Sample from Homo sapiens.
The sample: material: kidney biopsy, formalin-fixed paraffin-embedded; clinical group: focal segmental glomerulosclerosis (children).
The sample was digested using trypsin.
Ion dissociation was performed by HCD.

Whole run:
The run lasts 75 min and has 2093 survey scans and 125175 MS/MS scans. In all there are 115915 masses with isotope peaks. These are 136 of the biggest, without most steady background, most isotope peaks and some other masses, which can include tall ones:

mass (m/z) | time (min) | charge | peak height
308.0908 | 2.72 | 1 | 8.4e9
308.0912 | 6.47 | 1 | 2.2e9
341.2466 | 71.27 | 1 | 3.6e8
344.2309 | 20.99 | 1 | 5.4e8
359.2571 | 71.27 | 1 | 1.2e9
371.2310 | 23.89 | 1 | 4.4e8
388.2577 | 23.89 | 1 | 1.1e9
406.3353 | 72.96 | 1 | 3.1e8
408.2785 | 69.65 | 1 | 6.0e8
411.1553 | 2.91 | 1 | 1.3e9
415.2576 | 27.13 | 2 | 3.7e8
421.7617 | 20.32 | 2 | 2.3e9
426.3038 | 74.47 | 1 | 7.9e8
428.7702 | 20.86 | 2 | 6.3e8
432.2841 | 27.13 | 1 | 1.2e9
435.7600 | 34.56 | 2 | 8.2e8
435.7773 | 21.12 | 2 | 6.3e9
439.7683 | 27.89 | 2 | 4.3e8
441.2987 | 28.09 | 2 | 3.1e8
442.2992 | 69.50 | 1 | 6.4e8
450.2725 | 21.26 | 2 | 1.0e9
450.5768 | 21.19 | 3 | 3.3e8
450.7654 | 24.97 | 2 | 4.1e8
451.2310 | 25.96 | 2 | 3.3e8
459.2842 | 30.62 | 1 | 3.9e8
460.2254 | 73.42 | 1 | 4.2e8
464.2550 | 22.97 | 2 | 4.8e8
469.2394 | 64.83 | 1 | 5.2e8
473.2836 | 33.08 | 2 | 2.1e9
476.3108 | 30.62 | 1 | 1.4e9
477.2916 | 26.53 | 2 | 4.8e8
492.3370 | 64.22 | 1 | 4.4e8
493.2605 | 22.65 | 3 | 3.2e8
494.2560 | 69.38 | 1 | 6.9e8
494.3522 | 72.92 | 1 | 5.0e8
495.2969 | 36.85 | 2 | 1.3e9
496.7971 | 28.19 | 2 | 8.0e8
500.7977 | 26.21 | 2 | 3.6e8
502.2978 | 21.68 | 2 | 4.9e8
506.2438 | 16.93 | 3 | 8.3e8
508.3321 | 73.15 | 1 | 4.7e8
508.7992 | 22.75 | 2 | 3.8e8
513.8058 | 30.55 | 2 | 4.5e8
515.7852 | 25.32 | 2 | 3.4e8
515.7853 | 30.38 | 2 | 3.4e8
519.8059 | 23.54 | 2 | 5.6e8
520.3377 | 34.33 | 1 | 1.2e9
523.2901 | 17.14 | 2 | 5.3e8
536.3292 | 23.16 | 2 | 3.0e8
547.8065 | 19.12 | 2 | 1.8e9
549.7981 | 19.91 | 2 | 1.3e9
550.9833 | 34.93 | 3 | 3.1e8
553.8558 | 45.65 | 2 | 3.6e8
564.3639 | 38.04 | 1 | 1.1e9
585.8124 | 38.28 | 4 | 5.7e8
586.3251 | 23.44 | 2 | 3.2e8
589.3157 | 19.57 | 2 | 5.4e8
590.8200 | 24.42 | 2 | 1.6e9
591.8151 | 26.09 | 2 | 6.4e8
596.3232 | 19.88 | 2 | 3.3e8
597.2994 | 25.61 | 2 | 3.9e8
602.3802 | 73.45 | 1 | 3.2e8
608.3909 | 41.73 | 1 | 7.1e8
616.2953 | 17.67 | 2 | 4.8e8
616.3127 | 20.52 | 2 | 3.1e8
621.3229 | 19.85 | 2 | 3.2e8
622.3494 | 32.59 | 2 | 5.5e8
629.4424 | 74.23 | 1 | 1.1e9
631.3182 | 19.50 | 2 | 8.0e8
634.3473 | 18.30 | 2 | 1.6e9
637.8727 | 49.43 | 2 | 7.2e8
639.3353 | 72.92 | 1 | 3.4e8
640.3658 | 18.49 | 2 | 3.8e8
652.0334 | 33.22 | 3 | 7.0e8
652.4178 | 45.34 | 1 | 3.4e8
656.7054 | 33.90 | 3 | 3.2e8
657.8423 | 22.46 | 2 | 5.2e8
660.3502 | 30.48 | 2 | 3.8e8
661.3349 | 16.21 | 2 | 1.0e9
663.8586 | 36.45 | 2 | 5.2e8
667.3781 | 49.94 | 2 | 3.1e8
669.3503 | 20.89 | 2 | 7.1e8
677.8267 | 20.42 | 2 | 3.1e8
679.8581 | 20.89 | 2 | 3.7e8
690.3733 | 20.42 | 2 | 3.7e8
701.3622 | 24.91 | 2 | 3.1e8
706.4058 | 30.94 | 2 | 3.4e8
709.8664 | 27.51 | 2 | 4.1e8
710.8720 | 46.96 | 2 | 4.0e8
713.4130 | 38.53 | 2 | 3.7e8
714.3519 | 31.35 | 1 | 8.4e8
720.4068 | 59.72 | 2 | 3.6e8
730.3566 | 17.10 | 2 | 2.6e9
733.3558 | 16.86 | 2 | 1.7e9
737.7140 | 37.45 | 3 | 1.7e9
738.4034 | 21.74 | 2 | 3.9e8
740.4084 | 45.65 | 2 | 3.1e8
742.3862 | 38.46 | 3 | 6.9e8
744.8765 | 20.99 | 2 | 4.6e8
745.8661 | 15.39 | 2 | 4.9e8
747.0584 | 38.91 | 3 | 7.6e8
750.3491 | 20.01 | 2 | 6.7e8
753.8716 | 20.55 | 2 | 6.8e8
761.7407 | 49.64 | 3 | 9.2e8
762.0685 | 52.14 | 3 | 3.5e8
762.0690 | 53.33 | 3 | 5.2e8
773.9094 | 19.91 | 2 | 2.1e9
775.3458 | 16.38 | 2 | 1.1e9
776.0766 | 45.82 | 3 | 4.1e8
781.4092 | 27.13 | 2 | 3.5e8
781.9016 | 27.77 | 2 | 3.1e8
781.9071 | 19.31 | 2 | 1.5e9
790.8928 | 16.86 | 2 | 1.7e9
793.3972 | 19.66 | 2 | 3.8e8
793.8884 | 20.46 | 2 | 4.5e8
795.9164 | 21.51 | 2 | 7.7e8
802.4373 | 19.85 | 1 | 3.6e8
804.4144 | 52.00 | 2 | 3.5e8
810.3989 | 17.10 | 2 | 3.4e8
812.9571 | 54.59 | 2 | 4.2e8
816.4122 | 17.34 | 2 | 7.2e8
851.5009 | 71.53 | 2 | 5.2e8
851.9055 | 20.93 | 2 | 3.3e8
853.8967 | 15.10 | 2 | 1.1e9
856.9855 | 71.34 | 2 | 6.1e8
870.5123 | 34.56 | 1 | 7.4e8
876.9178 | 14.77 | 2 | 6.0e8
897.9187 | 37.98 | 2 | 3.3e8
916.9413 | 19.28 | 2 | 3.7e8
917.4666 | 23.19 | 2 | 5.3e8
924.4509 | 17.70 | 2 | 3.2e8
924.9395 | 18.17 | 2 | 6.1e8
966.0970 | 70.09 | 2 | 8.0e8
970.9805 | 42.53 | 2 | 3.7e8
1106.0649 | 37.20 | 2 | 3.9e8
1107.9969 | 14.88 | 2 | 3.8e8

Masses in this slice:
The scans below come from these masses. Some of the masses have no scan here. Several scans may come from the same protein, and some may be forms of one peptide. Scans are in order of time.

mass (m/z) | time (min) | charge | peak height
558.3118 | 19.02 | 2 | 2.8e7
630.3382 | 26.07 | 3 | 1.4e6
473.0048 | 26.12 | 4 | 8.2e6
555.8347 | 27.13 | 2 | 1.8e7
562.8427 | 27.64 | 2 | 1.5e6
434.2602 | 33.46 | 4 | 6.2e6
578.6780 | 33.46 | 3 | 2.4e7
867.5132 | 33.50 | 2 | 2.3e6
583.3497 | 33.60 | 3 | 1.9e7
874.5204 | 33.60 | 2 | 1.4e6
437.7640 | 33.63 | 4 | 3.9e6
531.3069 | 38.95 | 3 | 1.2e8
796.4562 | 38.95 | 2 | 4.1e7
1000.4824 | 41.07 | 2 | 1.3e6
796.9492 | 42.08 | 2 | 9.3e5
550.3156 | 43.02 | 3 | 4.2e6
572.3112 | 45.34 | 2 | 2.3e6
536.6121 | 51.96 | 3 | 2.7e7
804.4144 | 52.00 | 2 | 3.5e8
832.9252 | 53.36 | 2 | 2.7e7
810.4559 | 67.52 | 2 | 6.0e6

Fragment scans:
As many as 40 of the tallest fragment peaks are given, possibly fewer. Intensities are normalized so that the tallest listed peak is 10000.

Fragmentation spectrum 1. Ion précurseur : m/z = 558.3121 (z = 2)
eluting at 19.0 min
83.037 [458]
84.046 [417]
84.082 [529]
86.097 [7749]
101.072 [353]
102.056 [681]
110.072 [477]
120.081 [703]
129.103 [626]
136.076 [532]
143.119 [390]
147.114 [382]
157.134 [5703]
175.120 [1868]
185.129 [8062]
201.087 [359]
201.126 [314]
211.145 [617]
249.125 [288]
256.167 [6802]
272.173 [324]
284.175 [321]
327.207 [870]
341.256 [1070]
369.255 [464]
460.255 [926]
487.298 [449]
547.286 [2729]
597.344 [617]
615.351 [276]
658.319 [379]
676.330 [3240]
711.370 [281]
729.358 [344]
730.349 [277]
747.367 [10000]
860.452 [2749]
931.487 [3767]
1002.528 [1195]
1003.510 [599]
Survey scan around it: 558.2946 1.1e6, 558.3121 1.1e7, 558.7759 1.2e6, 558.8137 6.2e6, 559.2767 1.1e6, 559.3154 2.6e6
Possible peptides:
1. LAAIAESGVER, 99%
Source protein: Proteasome subunit beta type-6 (PSMB6, P28072)
Peak assignments: 84.05 is imm. E-H2O | 86.10 is imm. L/I | 102.06 is imm. E | 157.13 is a2 | 175.12 is y1 | 185.13 is b2 | 201.09 is int AE | 256.17 is b3 | 327.21 is int AAIA | 341.26 is a4 | 369.26 is b4 | 460.26 is y4 | 547.29 is y5 | 658.32 is y6-H2O | 676.33 is y6 | 729.36 is y7-H2O | 747.37 is y7 | 860.45 is y8 | 931.49 is y9 | 1002.53 is y10

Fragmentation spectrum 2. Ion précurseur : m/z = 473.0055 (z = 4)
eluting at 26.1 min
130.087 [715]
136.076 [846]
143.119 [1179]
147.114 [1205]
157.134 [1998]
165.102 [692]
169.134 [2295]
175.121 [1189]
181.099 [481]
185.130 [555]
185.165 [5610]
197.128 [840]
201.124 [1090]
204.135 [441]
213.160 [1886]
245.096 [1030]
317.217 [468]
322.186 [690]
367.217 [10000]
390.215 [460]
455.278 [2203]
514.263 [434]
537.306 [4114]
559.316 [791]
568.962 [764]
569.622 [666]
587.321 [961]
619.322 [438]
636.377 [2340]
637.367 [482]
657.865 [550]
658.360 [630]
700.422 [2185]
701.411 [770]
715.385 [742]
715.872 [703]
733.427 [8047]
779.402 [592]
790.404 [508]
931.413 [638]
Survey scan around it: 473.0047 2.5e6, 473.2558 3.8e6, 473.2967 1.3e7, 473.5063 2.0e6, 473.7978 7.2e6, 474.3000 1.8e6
Possible peptides:
1. ALFQDIKK[+14.0157]PAEDEWGK, 15%
2. ALFQDIK[+14.0157]KPAEDEWGK, 15%
3. anything else, 70%
Source protein: Ferritin light chain (FTL, P02792), if the peptide is right
Peak assignments, taking the likeliest candidate: 130.09 is y1-NH3 | 147.11 is y1 | 157.13 is a2 | 185.13 is b2 | 204.14 is y2 | 390.22 is y3 | 568.96 is y14+++ | 657.87 is y11++ | 779.40 is y13++ | 931.41 is y8

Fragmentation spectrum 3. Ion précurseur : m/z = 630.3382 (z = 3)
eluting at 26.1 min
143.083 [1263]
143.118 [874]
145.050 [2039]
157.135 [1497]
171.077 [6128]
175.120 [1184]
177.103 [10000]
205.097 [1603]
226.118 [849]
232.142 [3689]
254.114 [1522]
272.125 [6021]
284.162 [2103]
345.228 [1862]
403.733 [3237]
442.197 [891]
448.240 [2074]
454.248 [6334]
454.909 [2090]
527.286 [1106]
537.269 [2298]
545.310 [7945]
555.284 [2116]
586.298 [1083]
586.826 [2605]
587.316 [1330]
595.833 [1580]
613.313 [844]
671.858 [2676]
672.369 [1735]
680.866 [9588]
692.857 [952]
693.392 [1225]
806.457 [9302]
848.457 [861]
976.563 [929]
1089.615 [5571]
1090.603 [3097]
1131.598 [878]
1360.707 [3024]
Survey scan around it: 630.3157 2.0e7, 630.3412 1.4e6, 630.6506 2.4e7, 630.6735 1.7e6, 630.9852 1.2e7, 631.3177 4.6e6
Possible peptides: no confident match

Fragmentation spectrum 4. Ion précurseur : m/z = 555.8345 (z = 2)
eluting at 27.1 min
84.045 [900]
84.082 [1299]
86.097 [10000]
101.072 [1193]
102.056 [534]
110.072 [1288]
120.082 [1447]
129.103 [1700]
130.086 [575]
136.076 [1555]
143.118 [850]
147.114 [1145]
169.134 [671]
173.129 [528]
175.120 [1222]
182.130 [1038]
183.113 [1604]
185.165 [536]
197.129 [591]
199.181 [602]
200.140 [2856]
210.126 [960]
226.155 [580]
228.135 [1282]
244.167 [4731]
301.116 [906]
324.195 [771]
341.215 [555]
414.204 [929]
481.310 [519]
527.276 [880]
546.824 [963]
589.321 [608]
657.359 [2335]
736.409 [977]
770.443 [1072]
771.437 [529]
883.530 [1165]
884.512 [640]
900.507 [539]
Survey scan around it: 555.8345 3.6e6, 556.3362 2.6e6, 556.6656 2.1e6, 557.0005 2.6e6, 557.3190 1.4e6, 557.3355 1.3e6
Possible peptides:
1. QVLLGDQIPK, 99%
Source protein: Proteasome subunit beta type-6 (PSMB6, P28072)
Peak assignments: 84.05 is imm. Q-NH3 | 84.08 is imm. K-NH3 | 86.10 is imm. L/I | 101.07 is a1 | 129.10 is y1-H2O | 130.09 is y1-NH3 | 147.11 is y1 | 200.14 is a2 | 210.13 is b2-H2O | 226.16 is y2-H2O | 228.14 is b2 | 244.17 is y2 | 301.12 is int GDQ | 324.20 is b3-NH3 | 341.22 is b3 | 546.82 is precursor-H2O++ | 657.36 is y6 | 736.41 is b7-H2O | 770.44 is y7 | 883.53 is y8

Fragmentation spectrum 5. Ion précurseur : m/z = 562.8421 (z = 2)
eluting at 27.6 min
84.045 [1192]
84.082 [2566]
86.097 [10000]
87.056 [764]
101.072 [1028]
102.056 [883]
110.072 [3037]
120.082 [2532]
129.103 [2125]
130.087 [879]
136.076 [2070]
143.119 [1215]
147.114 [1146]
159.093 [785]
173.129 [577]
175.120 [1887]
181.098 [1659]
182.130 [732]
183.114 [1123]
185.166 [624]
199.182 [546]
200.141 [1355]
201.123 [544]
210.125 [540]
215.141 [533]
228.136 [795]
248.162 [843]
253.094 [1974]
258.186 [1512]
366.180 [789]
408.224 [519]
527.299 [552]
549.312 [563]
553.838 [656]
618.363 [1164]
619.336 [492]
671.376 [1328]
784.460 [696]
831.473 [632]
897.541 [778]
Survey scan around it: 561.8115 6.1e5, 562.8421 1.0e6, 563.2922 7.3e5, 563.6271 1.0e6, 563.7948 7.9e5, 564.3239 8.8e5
Possible peptides: unassigned

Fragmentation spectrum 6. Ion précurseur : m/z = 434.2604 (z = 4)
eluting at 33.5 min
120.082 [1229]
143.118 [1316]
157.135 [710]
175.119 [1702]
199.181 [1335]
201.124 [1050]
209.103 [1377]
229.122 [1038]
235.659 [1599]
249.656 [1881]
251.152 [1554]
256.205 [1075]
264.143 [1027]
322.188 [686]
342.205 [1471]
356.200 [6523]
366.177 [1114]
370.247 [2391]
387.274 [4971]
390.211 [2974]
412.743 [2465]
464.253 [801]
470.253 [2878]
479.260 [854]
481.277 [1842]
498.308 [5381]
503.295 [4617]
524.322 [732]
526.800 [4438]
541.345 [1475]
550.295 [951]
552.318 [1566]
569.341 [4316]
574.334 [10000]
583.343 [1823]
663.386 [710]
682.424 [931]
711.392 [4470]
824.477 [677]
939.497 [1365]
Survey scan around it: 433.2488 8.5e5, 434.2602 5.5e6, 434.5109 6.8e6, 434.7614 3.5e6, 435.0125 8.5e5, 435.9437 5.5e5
Possible peptides:
1. K[+14.0157]LNQALLDLHALGSAR, 90%
Source protein: Ferritin light chain (FTL, P02792)
Peak assignments: 175.12 is y1 | 209.10 is int HA | 249.66 is b4++ | 251.15 is int LH | 256.21 is b2 | 322.19 is int LHA | 342.21 is int LLD | 356.20 is y7++ | 366.18 is int DLH | 370.25 is b3 | 390.21 is y4 | 412.74 is y8++ | 470.25 is y9++ | 479.26 is int LDLH | 481.28 is b4-NH3 | 498.31 is b4 | 503.30 is y5 | 526.80 is y10++ | 541.35 is a5 | 552.32 is b5-NH3 | 569.34 is b5 | 574.33 is y6 | 583.34 is y11++ | 682.42 is b6 | 711.39 is y7 | 824.48 is y8 | 939.50 is y9

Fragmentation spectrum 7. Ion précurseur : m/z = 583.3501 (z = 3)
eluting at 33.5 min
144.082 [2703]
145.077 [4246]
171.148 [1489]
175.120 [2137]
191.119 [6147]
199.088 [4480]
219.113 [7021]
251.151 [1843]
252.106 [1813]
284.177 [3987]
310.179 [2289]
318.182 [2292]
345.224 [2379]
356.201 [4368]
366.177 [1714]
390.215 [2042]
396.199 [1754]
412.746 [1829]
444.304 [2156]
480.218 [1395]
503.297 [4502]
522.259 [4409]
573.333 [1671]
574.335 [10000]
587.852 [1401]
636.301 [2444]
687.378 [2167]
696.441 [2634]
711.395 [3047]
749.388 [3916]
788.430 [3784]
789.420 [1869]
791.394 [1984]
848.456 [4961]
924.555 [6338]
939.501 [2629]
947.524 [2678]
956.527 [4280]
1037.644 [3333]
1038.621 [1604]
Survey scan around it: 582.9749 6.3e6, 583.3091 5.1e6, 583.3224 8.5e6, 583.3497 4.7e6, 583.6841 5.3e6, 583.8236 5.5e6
Against scan 6, the neutral mass is about 14.02 Da heavier. Recurring here: scan 6's y1, y4, y5, y6, y7, y7++, y8++ and y9. Moved by the same mass: scan 6's b6 to 696.44.
Possible peptides:
1. K[+28.0313]LNQALLDLHALGSAR, 85%
2. anything else, 15%
Source protein: Ferritin light chain (FTL, P02792)
Peak assignments: 175.12 is y1 | 356.20 is y7++ | 366.18 is int DLH | 390.22 is y4 | 412.75 is y8++ | 503.30 is y5 | 574.34 is y6 | 587.85 is b10++ | 696.44 is b6 | 711.40 is y7 | 924.56 is b8 | 939.50 is y9 | 1037.64 is b9

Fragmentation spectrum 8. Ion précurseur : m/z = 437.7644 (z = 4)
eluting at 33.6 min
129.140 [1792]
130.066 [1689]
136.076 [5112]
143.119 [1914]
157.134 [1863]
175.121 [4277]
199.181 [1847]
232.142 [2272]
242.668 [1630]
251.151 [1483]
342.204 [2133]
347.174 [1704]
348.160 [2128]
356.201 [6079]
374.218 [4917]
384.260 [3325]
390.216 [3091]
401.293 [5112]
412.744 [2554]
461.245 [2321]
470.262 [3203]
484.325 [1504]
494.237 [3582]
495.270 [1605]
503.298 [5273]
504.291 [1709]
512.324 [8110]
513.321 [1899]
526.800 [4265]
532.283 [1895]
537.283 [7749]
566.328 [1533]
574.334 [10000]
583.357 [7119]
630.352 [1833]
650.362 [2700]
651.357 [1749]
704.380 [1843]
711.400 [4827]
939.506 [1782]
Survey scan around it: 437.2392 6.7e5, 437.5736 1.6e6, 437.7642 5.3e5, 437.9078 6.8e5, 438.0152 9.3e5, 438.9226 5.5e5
The same neutral mass as scan 7, at another charge and at about the same time. The peaks in common include that scan's y1, y4, y5, y6, y7, y7++, y8++ and y9.
Possible peptides:
1. K[+28.0313]LNQALLDLHALGSAR, 90%
Source protein: Ferritin light chain (FTL, P02792)
Peak assignments: 129.14 is a1 | 175.12 is y1 | 251.15 is int LH | 342.20 is int LLD | 356.20 is y7++ | 384.26 is b3 | 390.22 is y4 | 412.74 is y8++ | 461.25 is y9-H2O++ | 470.26 is y9++ | 484.33 is a4 | 503.30 is y5 | 512.32 is b4 | 526.80 is y10++ | 566.33 is b5-NH3 | 574.33 is y6 | 583.36 is b5 | 711.40 is y7 | 939.51 is y9

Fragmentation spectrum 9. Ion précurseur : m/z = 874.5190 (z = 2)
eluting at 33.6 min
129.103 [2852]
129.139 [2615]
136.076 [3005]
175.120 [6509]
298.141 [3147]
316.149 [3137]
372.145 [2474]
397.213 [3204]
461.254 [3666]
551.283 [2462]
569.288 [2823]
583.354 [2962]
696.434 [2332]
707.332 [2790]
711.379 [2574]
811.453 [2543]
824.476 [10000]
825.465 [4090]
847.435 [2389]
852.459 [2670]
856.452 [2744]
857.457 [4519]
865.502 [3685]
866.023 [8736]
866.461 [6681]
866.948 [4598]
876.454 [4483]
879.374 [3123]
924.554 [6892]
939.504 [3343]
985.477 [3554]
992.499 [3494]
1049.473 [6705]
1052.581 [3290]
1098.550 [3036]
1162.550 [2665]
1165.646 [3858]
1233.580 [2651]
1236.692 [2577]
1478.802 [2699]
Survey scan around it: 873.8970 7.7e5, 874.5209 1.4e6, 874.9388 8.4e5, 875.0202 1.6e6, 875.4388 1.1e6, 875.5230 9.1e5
Same neutral mass as scan 7, in a different charge state and at about the same time. A modification may sit on another residue here, which would move the fragments between the two sites. Shared peaks include that scan's b6, b8, y1, y7 and y9.
Possible peptides:
1. [+28.0313]-KLNQALLDLHALGSAR, 65%
2. K[+28.0313]LNQALLDLHALGSAR, 20%
3. anything else, 15%
Source protein: Ferritin light chain (FTL, P02792)
Peak assignments, taking the likeliest candidate: 129.14 is a1 | 175.12 is y1 | 461.25 is y9-H2O++ | 583.35 is b5 | 696.43 is b6 | 711.38 is y7 | 824.48 is y8 | 865.50 is precursor-H2O++ | 924.55 is b8 | 939.50 is y9 | 1052.58 is y10 | 1165.65 is y11 | 1236.69 is y12 | 1478.80 is y14

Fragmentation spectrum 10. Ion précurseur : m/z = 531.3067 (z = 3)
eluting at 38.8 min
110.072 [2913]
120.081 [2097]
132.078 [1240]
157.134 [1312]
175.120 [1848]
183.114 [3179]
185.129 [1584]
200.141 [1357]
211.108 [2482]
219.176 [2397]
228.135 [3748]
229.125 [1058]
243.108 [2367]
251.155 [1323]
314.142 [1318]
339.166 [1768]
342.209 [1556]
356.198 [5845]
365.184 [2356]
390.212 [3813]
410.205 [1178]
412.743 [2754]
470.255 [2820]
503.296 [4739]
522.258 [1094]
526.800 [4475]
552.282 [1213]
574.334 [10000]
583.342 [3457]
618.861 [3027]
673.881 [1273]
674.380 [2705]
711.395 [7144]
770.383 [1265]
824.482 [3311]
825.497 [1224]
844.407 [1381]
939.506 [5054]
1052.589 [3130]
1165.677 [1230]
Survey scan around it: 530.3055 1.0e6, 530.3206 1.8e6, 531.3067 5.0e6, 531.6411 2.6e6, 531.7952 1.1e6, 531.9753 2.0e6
Relative to scan 6, this peptide measures about 142.11 Da lighter. Recurring here: scan 6's y6, y7, y8, y8++, y9, y9++, y10++ and y11++. Moved by the same mass: that scan's b3 to 228.14 (b2 here), b4 to 356.20 (b3 here).
Possible peptides:
1. LNQALLDLHALGSAR, 99%
Source protein: Ferritin light chain (FTL, P02792)
Peak assignments: 110.07 is imm. H | 157.13 is int AL-CO | 175.12 is y1 | 185.13 is int AL | 200.14 is a2 | 211.11 is b2-NH3 | 228.14 is b2 | 243.11 is int NQ | 339.17 is b3-NH3 | 356.20 is b3 | 390.21 is y4 | 410.21 is b4-NH3 | 412.74 is y8++ | 470.26 is y9++ | 503.30 is y5 | 526.80 is y10++ | 574.33 is y6 | 583.34 is y11++ | 618.86 is y12++ | 673.88 is b13++ | 674.38 is y13-NH3++ | 711.40 is y7 | 824.48 is y8 | 939.51 is y9 | 1052.59 is y10 | 1165.68 is y11

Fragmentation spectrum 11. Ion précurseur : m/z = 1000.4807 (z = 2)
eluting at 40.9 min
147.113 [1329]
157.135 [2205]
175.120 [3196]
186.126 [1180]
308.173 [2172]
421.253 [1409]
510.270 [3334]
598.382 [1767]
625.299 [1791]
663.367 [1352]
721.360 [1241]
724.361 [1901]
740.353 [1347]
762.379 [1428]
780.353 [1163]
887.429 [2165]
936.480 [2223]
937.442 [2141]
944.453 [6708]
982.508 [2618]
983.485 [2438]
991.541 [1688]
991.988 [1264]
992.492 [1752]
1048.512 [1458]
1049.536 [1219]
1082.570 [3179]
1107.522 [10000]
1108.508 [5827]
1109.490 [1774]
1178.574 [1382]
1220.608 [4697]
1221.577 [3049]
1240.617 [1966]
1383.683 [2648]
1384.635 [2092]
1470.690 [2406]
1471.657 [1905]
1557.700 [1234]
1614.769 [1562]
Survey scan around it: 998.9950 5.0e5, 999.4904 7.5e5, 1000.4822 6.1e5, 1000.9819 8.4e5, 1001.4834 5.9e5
Possible peptides:
1. AIGGSGSSYIYGYVDATYR, 99%
Source protein: Proteasome subunit beta type-6 (PSMB6, P28072)
Peak assignments: 157.14 is a2 | 175.12 is y1 | 510.27 is y4 | 625.30 is y5 | 724.36 is y6 | 780.35 is b9 | 887.43 is y7 | 944.45 is y8 | 1107.52 is y9 | 1220.61 is y10 | 1383.68 is y11 | 1470.69 is y12 | 1557.70 is y13 | 1614.77 is y14

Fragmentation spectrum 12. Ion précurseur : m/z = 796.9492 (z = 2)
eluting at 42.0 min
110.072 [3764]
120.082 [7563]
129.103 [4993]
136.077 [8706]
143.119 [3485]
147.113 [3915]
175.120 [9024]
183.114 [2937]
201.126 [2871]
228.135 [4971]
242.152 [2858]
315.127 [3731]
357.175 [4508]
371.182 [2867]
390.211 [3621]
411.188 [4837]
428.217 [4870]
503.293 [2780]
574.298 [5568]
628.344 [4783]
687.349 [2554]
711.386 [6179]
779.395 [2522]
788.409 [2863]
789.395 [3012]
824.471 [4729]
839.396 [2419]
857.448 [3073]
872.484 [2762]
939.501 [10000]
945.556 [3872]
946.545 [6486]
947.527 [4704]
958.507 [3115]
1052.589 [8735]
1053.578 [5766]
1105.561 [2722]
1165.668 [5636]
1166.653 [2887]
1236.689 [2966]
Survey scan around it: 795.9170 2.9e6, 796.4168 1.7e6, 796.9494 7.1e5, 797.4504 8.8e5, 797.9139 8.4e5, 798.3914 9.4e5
Relative to scan 10, the neutral mass is about 0.99 Da heavier. Shared peaks include that scan's y1, y4, y5, y7, y8, y9, y10 and y11. Moved by the same mass: scan 10's b3 to 357.18.
Possible peptides:
1. LNQ[+0.9840]ALLDLHALGSAR, 75%
2. LN[+0.9840]QALLDLHALGSAR, 20%
Source protein: Ferritin light chain (FTL, P02792)
Peak assignments, taking the likeliest candidate: 110.07 is imm. H | 175.12 is y1 | 228.14 is b2 | 242.15 is int ALG | 357.18 is b3 | 390.21 is y4 | 411.19 is b4-NH3 | 428.22 is b4 | 503.29 is y5 | 711.39 is y7 | 824.47 is y8 | 939.50 is y9 | 1052.59 is y10 | 1165.67 is y11 | 1236.69 is y12

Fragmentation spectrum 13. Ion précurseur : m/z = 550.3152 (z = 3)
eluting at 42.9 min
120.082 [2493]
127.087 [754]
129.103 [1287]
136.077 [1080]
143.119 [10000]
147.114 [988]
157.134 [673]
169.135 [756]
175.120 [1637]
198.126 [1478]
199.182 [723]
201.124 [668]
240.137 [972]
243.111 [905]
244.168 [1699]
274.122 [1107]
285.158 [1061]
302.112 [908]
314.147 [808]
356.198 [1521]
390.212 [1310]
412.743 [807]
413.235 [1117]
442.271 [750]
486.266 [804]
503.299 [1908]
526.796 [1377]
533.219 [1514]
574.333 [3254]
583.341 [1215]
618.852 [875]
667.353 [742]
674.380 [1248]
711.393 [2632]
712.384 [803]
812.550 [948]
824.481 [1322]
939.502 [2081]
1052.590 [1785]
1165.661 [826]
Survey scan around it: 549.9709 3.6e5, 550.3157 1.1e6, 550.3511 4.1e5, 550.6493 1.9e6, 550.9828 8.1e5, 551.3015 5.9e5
Relative to scan 10, the neutral mass is about 57.03 Da heavier. The peaks in common include that scan's y8, y8++, y9, y10, y10++, y11, y11++ and y12++. Moved by the same mass: scan 10's b2 to 285.16.
Possible peptides:
1. [+57.0215]-LNQALLDLHALGSAR, 65%
2. anything else, 35%
Source protein: Ferritin light chain (FTL, P02792), if the peptide is right
Peak assignments: 143.12 is a1 | 175.12 is y1 | 243.11 is int NQ | 285.16 is b2 | 314.15 is int NQA | 356.20 is y7++ | 390.21 is y4 | 412.74 is y8++ | 486.27 is y5-NH3 | 503.30 is y5 | 526.80 is y10++ | 574.33 is y6 | 583.34 is y11++ | 618.85 is y12++ | 674.38 is y13-NH3++ | 711.39 is y7 | 824.48 is y8 | 939.50 is y9 | 1052.59 is y10 | 1165.66 is y11

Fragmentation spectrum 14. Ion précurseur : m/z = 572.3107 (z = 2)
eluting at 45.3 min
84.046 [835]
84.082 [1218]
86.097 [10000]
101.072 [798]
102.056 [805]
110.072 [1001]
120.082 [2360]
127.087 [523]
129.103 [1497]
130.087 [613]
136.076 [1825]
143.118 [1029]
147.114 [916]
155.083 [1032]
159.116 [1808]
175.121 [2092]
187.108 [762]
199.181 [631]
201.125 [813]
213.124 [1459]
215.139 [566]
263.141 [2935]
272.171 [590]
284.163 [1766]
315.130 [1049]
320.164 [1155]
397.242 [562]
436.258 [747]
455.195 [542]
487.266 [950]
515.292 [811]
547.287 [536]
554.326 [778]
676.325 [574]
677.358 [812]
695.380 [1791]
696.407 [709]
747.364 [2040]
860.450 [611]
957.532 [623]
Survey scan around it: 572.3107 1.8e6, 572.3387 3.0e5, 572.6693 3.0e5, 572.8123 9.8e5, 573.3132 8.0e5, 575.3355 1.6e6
Compared with scan 1, the neutral mass is about 28.00 Da heavier. The peaks in common include that scan's y1, y5, y6, y7 and y8. Shifted by that mass: scan 1's b2 to 213.12, b3 to 284.16, b4 to 397.24.
Possible peptides:
1. [+27.9949]-LAAIAESGVER, 85%
2. anything else, 15%
Source protein: Proteasome subunit beta type-6 (PSMB6, P28072)
Peak assignments: 84.05 is imm. E-H2O | 86.10 is imm. L/I | 102.06 is imm. E | 175.12 is y1 | 213.12 is b2 | 284.16 is b3 | 397.24 is b4 | 547.29 is y5 | 676.33 is y6 | 747.36 is y7 | 860.45 is y8

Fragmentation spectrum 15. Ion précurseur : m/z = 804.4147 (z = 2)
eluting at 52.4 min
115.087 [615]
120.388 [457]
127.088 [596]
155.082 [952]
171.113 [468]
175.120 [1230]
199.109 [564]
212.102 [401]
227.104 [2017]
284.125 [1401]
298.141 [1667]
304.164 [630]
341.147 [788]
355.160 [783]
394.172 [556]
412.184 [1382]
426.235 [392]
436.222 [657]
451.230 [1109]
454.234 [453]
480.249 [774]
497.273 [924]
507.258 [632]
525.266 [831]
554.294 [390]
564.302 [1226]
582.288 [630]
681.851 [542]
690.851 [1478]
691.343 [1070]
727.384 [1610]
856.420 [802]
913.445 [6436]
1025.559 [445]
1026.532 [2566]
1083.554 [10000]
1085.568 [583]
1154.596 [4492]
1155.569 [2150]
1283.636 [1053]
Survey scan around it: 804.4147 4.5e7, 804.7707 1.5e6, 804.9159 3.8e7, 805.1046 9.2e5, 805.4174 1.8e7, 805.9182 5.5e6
Possible peptides:
1. LGGPEAGLGEYLFER, 99%
Source protein: Ferritin light chain (FTL, P02792)
Peak assignments: 127.09 is int GP-CO | 155.08 is int GP | 171.11 is b2 | 175.12 is y1 | 199.11 is int PE-CO | 212.10 is int GGP | 227.10 is int PE | 284.13 is int GPE | 298.14 is int PEA | 304.16 is y2 | 341.15 is int GGPE | 355.16 is int GPEA | 426.24 is a5 | 436.22 is b5-H2O | 451.23 is y3 | 454.23 is b5 | 497.27 is a6 | 507.26 is b6-H2O | 525.27 is b6 | 554.29 is a7 | 582.29 is b7 | 681.85 is y12-H2O++ | 690.85 is y12++ | 727.38 is y5 | 856.42 is y6 | 913.45 is y7 | 1026.53 is y8 | 1083.55 is y9 | 1154.60 is y10 | 1283.64 is y11

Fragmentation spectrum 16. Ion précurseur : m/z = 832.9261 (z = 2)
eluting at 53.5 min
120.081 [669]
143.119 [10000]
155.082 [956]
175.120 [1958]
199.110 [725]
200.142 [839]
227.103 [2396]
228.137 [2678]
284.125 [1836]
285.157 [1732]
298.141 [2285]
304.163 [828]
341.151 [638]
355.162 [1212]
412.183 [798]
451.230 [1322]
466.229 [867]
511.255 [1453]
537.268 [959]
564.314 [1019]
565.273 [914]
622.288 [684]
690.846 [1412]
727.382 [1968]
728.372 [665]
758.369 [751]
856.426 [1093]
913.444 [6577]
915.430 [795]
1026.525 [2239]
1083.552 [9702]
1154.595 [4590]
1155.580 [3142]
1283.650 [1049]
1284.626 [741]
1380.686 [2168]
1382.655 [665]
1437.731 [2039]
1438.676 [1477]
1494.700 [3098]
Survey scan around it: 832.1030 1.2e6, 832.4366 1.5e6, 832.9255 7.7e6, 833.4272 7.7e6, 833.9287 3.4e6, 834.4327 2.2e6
Compared with scan 15, this peptide measures about 57.02 Da heavier. Shared peaks include scan 15's y5, y6, y7, y8, y9, y10, y11 and y12++. Moved by the same mass: that scan's b2 to 228.14, b5 to 511.26.
Possible peptides:
1. [+57.0215]-LGGPEAGLGEYLFER, 70%
2. anything else, 30%
Source protein: Ferritin light chain (FTL, P02792), if the peptide is right
Peak assignments: 120.08 is imm. F | 143.12 is a1 | 155.08 is int GP | 175.12 is y1 | 199.11 is int PE-CO | 200.14 is a2 | 227.10 is int PE | 228.14 is b2 | 284.13 is int GPE | 285.16 is b3 | 298.14 is int PEA | 304.16 is y2 | 355.16 is int GPEA | 451.23 is y3 | 511.26 is b5 | 564.31 is y4 | 690.85 is y12++ | 727.38 is y5 | 856.43 is y6 | 913.44 is y7 | 1026.53 is y8 | 1083.55 is y9 | 1154.60 is y10 | 1283.65 is y11 | 1380.69 is y12

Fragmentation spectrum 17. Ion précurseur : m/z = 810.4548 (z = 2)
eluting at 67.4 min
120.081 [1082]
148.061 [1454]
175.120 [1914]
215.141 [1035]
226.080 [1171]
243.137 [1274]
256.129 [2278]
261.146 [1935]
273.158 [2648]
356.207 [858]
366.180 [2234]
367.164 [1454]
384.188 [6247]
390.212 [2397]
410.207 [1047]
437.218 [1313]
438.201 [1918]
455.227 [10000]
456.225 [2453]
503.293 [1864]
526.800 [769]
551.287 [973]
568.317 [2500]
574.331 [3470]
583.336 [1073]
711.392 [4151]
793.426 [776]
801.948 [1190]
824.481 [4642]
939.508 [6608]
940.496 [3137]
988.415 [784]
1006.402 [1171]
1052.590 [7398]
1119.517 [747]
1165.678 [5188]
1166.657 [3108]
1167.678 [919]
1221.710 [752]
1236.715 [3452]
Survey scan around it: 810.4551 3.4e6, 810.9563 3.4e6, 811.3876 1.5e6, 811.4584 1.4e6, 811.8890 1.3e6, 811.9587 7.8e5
Relative to scan 10, this peptide measures about 28.00 Da heavier. Recurring here: scan 10's y6, y7, y8, y9, y10, y10++, y11 and y11++. Shifted by that mass: scan 10's b2 to 256.13, b3 to 384.19.
Possible peptides:
1. [+27.9949]-LNQALLDLHALGSAR, 70%
2. anything else, 30%
Source protein: Ferritin light chain (FTL, P02792), if the peptide is right
Peak assignments: 175.12 is y1 | 256.13 is b2 | 356.21 is y7++ | 366.18 is b3-H2O | 367.16 is b3-NH3 | 384.19 is b3 | 390.21 is y4 | 437.22 is b4-H2O | 438.20 is b4-NH3 | 455.23 is b4 | 503.29 is y5 | 526.80 is y10++ | 551.29 is b5-NH3 | 568.32 is b5 | 574.33 is y6 | 583.34 is y11++ | 711.39 is y7 | 801.95 is precursor-NH3++ | 824.48 is y8 | 939.51 is y9 | 1052.59 is y10 | 1165.68 is y11 | 1236.72 is y12

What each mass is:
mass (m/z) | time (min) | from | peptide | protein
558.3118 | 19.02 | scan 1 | LAAIAESGVER | PSMB6
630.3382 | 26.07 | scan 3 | unlabelled | -
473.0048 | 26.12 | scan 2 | ALFQDIKK[+14.0157]PAEDEWGK (only a guess) | FTL, if the peptide is right
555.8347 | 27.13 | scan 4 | QVLLGDQIPK | PSMB6
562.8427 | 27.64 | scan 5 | unlabelled | -
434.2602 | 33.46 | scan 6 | K[+14.0157]LNQALLDLHALGSAR | FTL
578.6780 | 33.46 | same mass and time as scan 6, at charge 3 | K[+14.0157]LNQALLDLHALGSAR | FTL
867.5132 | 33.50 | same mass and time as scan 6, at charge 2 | K[+14.0157]LNQALLDLHALGSAR | FTL
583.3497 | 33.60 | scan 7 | K[+28.0313]LNQALLDLHALGSAR | FTL
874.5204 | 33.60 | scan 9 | [+28.0313]-KLNQALLDLHALGSAR (site uncertain) | FTL
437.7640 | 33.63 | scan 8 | K[+28.0313]LNQALLDLHALGSAR | FTL
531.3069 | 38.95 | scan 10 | LNQALLDLHALGSAR | FTL
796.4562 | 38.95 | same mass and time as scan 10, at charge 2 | LNQALLDLHALGSAR | FTL
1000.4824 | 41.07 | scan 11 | AIGGSGSSYIYGYVDATYR | PSMB6
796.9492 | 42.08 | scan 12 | LNQ[+0.9840]ALLDLHALGSAR (site uncertain) | FTL
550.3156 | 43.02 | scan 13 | [+57.0215]-LNQALLDLHALGSAR (uncertain) | FTL, if the peptide is right
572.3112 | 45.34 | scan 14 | [+27.9949]-LAAIAESGVER | PSMB6
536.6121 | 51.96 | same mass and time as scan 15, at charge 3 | LGGPEAGLGEYLFER | FTL
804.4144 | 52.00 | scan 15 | LGGPEAGLGEYLFER | FTL
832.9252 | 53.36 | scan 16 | [+57.0215]-LGGPEAGLGEYLFER (uncertain) | FTL, if the peptide is right
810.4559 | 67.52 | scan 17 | [+27.9949]-LNQALLDLHALGSAR (uncertain) | FTL, if the peptide is right

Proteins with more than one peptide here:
- Scans 1, 4, 11 and 14: 3 peptides of Proteasome subunit beta type-6 (PSMB6, P28072). These scans cover residues 160-178 and 210-230 of its 239 residues.
- Scans 6, 7, 8, 9, 10, 12 and 15: 3 peptides of Ferritin light chain (FTL, P02792). These scans cover residues 106-121 and 155-169 of its 175 residues. Scans 2, 13, 16 and 17 may belong here too.